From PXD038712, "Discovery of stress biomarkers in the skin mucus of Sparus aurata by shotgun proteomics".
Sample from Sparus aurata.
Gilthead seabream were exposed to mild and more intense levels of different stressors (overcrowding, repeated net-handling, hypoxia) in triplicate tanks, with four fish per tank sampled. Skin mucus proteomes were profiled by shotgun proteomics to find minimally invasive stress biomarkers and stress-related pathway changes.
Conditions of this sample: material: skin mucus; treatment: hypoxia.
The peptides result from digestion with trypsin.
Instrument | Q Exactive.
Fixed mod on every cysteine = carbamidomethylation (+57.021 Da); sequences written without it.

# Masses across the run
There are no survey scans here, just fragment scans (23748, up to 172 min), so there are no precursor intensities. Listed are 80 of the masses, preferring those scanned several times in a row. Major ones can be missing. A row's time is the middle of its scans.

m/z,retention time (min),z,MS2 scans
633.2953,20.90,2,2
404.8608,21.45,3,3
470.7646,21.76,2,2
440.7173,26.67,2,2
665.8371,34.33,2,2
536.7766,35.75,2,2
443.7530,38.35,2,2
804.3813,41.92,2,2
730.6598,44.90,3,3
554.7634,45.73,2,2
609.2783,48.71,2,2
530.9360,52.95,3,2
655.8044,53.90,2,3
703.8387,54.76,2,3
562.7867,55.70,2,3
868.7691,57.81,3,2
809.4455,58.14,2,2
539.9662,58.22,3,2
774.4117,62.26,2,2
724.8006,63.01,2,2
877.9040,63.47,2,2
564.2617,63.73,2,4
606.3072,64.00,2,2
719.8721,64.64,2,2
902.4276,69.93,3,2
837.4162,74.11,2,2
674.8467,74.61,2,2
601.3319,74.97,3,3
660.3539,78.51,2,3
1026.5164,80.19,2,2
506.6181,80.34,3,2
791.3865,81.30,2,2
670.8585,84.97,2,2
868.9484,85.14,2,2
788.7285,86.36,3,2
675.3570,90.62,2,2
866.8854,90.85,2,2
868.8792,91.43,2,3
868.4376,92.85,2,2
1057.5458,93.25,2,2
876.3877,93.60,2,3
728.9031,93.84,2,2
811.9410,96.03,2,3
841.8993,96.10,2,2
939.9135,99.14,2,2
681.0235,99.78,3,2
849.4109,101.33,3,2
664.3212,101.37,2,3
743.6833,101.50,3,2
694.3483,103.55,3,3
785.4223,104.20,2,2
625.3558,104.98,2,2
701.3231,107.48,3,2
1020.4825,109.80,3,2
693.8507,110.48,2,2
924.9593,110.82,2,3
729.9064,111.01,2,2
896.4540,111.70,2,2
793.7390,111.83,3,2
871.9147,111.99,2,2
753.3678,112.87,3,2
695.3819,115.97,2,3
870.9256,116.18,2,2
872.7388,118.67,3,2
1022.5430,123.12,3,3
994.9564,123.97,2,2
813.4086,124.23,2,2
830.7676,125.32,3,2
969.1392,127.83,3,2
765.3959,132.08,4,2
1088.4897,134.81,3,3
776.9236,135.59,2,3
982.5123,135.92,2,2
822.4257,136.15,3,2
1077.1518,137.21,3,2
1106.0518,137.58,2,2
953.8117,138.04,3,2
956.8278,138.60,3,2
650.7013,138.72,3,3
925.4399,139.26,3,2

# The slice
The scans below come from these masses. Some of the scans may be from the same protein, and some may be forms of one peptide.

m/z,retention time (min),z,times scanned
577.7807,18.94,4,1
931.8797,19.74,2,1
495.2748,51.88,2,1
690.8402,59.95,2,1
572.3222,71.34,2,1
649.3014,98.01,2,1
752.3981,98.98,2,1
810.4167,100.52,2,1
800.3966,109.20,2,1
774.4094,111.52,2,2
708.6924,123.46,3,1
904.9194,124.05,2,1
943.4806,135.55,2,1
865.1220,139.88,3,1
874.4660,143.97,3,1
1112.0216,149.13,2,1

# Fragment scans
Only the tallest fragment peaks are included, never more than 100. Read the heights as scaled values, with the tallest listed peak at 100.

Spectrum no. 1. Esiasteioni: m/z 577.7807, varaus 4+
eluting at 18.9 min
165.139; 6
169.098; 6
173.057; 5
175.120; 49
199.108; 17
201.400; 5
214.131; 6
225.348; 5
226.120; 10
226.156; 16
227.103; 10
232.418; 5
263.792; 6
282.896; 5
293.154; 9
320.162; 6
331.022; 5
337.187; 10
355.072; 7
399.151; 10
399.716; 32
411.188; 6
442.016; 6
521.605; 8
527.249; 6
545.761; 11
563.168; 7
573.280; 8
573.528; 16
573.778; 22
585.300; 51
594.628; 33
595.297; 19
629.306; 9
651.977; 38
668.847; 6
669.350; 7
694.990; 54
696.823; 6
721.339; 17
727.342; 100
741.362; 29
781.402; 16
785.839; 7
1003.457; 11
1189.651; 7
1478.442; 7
Sequence: KPEGDGSRPQGSQGEGRPPTDR
Confidence in the match: 90%
Fragment ions:
ion	m/z
b3-H2O++	169.098
GD internal	173.057
y1	175.120
PT internal	199.108
GR internal	214.131
PQ internal	226.120
b2	226.156
PE internal	227.103
y5++	293.154
b3-H2O	337.187
PEGD internal	399.151
y7++	399.716
PPTD internal	411.188
b5	527.249
y21++++	545.761
prec-H2O++++	573.280
prec-NH3++++	573.528
prec-NH3++++ iso1	573.778
y5	585.300
y17+++	594.628
y19+++	651.977
y20+++	694.990
y21+++	727.342
y14++	741.362
y7-NH3	781.402

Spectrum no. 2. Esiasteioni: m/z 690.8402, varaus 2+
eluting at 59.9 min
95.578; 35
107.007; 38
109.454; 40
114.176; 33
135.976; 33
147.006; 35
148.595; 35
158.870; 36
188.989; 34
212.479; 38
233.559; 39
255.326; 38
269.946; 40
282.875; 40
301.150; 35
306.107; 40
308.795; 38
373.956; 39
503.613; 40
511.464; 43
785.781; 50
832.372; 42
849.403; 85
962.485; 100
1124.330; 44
Sequence: no reliable match

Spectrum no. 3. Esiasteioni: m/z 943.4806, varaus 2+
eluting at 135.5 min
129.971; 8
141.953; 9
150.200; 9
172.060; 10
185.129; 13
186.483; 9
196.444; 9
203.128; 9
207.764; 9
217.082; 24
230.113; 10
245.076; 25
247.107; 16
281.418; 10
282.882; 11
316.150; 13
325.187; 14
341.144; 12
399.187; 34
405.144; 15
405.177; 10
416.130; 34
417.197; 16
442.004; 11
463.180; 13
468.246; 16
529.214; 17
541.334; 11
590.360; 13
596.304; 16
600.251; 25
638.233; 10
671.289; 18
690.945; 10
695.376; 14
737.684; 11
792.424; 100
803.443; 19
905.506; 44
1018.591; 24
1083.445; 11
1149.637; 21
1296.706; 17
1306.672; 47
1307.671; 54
Sequence: unassigned

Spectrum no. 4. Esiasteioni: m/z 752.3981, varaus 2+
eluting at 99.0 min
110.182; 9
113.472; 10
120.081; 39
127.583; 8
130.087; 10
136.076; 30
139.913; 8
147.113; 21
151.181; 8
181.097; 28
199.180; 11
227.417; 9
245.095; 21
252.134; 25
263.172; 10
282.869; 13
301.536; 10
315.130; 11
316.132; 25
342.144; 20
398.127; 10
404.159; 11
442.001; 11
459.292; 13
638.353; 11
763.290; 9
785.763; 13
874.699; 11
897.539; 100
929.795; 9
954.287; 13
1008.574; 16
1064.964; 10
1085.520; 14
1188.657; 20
Sequence: M[+15.9949]PAYQPLLDQAIK
Confidence in the match: 90%
Fragment ions:
ion	m/z
y1-NH3	130.087
Y immonium	136.076
y1	147.113
b2-CH4SO	181.097
b2	245.095
b3-CH4SO	252.134
DQA internal	315.130
b3	316.132
y4	459.292
PLLDQA internal	638.353
y8	897.539
y9-NH3	1008.574
y10	1188.657

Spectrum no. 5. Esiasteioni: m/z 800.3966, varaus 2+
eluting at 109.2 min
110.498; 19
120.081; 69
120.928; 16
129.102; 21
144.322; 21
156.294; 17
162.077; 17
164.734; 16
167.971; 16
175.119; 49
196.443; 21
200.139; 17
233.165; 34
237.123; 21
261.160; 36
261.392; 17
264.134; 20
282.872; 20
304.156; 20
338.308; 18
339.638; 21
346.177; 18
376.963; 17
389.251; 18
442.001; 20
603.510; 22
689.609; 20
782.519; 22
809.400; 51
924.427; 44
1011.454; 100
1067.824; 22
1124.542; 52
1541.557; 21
Sequence: IFSQLSDGMTMTLR
Confidence in the match: 99%
Fragment ions:
ion	m/z
F immonium	120.081
y1	175.119
a2	233.165
b2	261.160
MTL internal	346.177
y3	389.251
y7	809.400
y8	924.427
y9	1011.454
y10	1124.542

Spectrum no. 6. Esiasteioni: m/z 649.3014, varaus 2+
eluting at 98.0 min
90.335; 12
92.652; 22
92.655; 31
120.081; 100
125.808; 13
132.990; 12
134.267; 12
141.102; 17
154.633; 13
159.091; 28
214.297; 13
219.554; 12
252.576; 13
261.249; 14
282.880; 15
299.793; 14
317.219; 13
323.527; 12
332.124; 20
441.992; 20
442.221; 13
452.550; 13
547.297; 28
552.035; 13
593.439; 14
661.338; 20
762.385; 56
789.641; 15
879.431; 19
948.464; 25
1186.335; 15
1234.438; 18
Sequence: DSFWTNPQFR
Confidence in the match: 90%
Fragment ions:
ion	m/z
F immonium	120.081
W immonium	159.091
b3-H2O	332.124
y4	547.297
y5	661.338
y6	762.385
y7	948.464

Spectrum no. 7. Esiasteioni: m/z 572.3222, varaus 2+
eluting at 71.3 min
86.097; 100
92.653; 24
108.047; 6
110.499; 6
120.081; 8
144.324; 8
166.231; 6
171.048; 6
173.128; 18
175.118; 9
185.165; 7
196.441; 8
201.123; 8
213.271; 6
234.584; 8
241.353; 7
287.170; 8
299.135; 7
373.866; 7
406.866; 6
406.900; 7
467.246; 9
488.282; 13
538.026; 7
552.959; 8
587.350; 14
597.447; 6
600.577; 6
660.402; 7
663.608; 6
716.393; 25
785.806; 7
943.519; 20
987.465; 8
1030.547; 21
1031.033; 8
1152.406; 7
Sequence: ISGGLEVLAER
Confidence in the match: 99%
Fragment ions:
ion	m/z
L/I immonium	86.097
a2	173.128
y1	175.118
b2	201.123
y4	488.282
y5	587.350
y6	716.393
y9	943.519
y10	1030.547

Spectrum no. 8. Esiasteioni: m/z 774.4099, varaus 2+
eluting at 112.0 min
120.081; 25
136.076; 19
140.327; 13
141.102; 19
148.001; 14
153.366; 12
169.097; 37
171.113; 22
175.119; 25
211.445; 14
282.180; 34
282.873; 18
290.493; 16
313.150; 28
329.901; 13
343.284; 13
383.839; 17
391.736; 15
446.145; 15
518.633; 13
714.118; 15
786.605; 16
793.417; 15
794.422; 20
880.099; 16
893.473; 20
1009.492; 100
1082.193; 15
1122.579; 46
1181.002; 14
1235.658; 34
Sequence: GSPALLSEYENVLR
Confidence in the match: 90%
Fragment ions:
ion	m/z
Y immonium	136.076
y1	175.119
PAL internal	282.180
b4	313.150
y6	793.417
y8	1009.492
y9	1122.579
y10	1235.658

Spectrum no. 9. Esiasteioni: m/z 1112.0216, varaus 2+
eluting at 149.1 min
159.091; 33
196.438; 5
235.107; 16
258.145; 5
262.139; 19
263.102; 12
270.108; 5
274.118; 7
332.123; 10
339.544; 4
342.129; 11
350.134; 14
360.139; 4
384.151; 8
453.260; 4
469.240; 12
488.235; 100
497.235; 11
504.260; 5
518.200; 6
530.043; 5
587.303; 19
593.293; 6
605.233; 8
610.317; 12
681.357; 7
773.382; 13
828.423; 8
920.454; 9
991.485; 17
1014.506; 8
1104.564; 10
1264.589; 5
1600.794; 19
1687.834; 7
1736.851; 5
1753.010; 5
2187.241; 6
Sequence: DFSWSPGDNIIAFWVPEDK
Confidence in the match: 99%
Fragment ions:
ion	m/z
W immonium	159.091
a2	235.107
y2	262.139
b2	263.102
PGD internal	270.108
SW internal	274.118
b3-H2O	332.123
PED internal	342.129
b3	350.134
PGDN internal	384.151
y4	488.235
PGDNI internal	497.235
AFWV internal	504.260
b4-H2O	518.200
y5	587.303
b5-H2O	605.233
PGDNII internal	610.317
y6	773.382
y7	920.454
y8	991.485
y9	1104.564
y14	1600.794
y15	1687.834

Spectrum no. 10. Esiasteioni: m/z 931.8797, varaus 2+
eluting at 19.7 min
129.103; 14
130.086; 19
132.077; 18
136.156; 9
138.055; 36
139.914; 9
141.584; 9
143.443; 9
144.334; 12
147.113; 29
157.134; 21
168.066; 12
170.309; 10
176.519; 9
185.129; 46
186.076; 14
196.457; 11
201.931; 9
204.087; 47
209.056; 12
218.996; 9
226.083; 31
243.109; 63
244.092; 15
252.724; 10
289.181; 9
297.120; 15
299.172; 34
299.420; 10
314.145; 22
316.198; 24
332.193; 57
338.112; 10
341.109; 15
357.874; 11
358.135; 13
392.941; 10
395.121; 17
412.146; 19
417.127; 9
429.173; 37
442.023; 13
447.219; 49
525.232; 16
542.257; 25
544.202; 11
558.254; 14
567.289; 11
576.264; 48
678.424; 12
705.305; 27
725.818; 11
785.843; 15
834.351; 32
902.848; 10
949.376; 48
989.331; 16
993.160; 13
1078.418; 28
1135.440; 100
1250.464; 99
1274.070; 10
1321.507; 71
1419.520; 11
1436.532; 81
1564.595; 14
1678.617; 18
Sequence: IANQDADGEDEEEDGQK
Confidence in the match: 99%
Fragment ions:
ion	m/z
y1-H2O	129.103
y1-NH3	130.086
y1	147.113
a2	157.134
b2	185.129
NQ internal	243.109
QD internal	244.092
b3	299.172
ANQ internal	314.145
y3	332.193
NQD internal	358.135
DGED internal	417.127
ANQD internal	429.173
y4	447.219
b5-NH3	525.232
b5	542.257
y5-H2O	558.254
y5	576.264
y6	705.305
y7	834.351
y8	949.376
y9	1078.418
y10	1135.440
y11	1250.464
y12	1321.507
y13	1436.532
y14	1564.595

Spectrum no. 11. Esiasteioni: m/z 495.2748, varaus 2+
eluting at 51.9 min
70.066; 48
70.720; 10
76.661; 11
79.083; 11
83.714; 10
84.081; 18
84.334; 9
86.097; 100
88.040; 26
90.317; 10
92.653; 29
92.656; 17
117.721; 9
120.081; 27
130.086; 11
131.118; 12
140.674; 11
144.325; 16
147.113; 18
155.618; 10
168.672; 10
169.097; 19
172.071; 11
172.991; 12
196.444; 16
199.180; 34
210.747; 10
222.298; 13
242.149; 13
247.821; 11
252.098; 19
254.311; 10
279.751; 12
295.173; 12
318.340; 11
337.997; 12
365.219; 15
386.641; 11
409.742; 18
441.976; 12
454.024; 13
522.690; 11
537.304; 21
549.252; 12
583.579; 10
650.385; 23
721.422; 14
Sequence: NGPALTAAFK
Confidence in the match: 99%
Fragment ions:
ion	m/z
P immonium	70.066
K-NH3 immonium	84.081
L/I immonium	86.097
F immonium	120.081
y1-NH3	130.086
y1	147.113
PA internal	169.097
b2	172.071
b3-NH3	252.098
y3	365.219
y8++	409.742
y5	537.304
y6	650.385
y7	721.422

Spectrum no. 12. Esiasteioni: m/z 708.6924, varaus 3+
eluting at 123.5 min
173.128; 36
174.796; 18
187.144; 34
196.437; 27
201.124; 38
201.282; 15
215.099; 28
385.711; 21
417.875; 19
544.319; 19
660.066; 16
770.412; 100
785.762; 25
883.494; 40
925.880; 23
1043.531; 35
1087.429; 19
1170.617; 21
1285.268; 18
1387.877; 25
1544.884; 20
Sequence: SLSELTYSSLCLPENIAAR
Confidence in the match: 90%
Fragment ions:
ion	m/z
a2	173.128
b2	201.124
y7++	385.711
y5	544.319
y7	770.412
y8	883.494
y9	1043.531

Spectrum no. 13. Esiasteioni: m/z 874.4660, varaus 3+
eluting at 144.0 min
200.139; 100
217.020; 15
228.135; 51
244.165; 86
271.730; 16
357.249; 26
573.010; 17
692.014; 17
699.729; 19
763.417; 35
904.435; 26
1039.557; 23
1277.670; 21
Sequence: NIVEAAAVRDITEASVFDSYILPK
Confidence in the match: 60%
Fragment ions:
ion	m/z
a2	200.139
b2	228.135
y2	244.165
y3	357.249
b10	1039.557

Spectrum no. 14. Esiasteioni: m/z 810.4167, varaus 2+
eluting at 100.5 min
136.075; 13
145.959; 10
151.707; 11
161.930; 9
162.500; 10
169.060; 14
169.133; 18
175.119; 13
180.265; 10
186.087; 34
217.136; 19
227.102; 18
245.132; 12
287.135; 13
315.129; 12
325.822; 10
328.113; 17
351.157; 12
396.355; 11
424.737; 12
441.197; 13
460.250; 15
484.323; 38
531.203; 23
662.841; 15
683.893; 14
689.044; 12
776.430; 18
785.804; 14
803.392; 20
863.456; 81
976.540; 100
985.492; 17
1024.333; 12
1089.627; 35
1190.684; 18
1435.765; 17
Sequence: GQEDTILSYEPVIR
Confidence in the match: 99%
Fragment ions:
ion	m/z
Y immonium	136.075
b2-NH3	169.060
y1	175.119
b2	186.087
EP internal	227.102
a3	287.135
b3	315.129
y4	484.323
b5	531.203
y6	776.430
y7	863.456
y8	976.540
y9	1089.627
y10	1190.684

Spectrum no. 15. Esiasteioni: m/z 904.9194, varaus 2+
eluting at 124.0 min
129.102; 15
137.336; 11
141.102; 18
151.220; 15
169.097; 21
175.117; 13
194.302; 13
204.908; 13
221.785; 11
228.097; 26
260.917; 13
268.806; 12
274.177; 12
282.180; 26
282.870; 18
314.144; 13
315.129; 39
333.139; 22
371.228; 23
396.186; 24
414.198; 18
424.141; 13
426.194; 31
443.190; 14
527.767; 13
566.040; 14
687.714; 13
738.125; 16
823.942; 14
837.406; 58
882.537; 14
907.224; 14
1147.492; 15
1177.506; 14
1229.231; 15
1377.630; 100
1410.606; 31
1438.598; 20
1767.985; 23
Sequence: SSASVPNVDDPEAFPALA, carrying a sodium ion in place of a proton (+21.982 Da) at an undetermined site
Confidence in the match: 40%
Fragment ions:
ion	m/z
b3-H2O	228.097
y3	274.177
PAL internal	282.180
b4-H2O	315.129
b4	333.139
y4	371.228
b5-H2O	414.198
PNVD internal	426.194
y8	837.406
y13	1377.630
a14	1410.606
b14	1438.598

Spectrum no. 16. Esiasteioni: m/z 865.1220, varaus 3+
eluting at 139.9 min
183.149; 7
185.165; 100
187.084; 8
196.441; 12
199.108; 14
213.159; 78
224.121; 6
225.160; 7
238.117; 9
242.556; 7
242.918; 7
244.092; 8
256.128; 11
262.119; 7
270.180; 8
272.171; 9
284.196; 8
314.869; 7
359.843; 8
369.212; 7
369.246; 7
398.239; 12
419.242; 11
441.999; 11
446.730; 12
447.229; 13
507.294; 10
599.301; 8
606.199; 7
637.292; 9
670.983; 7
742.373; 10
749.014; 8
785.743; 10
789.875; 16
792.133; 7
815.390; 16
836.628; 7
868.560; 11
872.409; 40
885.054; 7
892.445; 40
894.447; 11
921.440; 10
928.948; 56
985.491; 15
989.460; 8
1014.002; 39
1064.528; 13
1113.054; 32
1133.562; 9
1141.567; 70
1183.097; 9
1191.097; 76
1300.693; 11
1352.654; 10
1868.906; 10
Sequence: VIVGPTGILNTTSLGYDGMRELMR
Confidence in the match: 90%
Fragment ions:
ion	m/z
a2	185.165
PT internal	199.108
b2	213.159
GPT-H2O internal	238.117
GPT internal	256.128
IVG internal	270.180
GIL internal	284.196
PTGI internal	369.212
b4	369.246
GILN internal	398.239
y3	419.242
y7++	446.730
y7++ iso1	447.229
y14++	815.390
y15++	872.409
y7	892.445
y16++	928.948
y17++	985.491
y8-H2O	989.460
y18++	1014.002
y19++	1064.528
y20++	1113.054
y21++	1141.567
y22++	1191.097

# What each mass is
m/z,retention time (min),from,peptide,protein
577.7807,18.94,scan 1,KPEGDGSRPQGSQGEGRPPTDR,SERBP1
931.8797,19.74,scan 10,IANQDADGEDEEEDGQK,CC2D1A
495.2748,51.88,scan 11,NGPALTAAFK,DBNL
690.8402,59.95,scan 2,unknown,-
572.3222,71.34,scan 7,ISGGLEVLAER,Acidic leucine-rich nuclear phosphoprotein 32 family member (A0A671UQS4)
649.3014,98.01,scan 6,DSFWTNPQFR,Zgc:136872 (A0A671WTC6)
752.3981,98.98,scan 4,M[+15.9949]PAYQPLLDQAIK,TALDO1
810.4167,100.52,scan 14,GQEDTILSYEPVIR,DLG3
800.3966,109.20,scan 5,IFSQLSDGMTMTLR,Zgc:136872 (A0A671WTC6)
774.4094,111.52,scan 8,GSPALLSEYENVLR,CC2D1A
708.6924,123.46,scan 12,SLSELTYSSLCLPENIAAR,Uncharacterized protein (A0A671WVG5)
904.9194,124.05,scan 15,"SSASVPNVDDPEAFPALA plus a sodium ion in place of a proton (+21.982 Da), site not determined (only a guess)","SERBP1, if the peptide is right"
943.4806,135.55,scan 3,unknown,-
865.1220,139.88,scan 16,VIVGPTGILNTTSLGYDGMRELMR,Uncharacterized protein (A0A671WVG5)
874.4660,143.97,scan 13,NIVEAAAVRDITEASVFDSYILPK (uncertain),"RPS26, if the peptide is right"
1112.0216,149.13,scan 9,DFSWSPGDNIIAFWVPEDK,EIF3B

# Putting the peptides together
- Scans 5 and 6: 2 peptides of Zgc:136872 (LOC115565930, A0A671WTC6). These scans cover residues 378-387 and 593-606 of its 628 residues.
- Scans 8 and 10: 2 peptides of Coiled-coil and C2 domain-containing protein 1B (CC2D1A, A0A671TIV2). These scans cover residues 473-489 and 937-950 of its 995 residues.
- Scans 12 and 16: 2 peptides of Uncharacterized protein (LOC115573999, A0A671WVG5). These scans cover residues 440-463 and 465-483 of its 695 residues.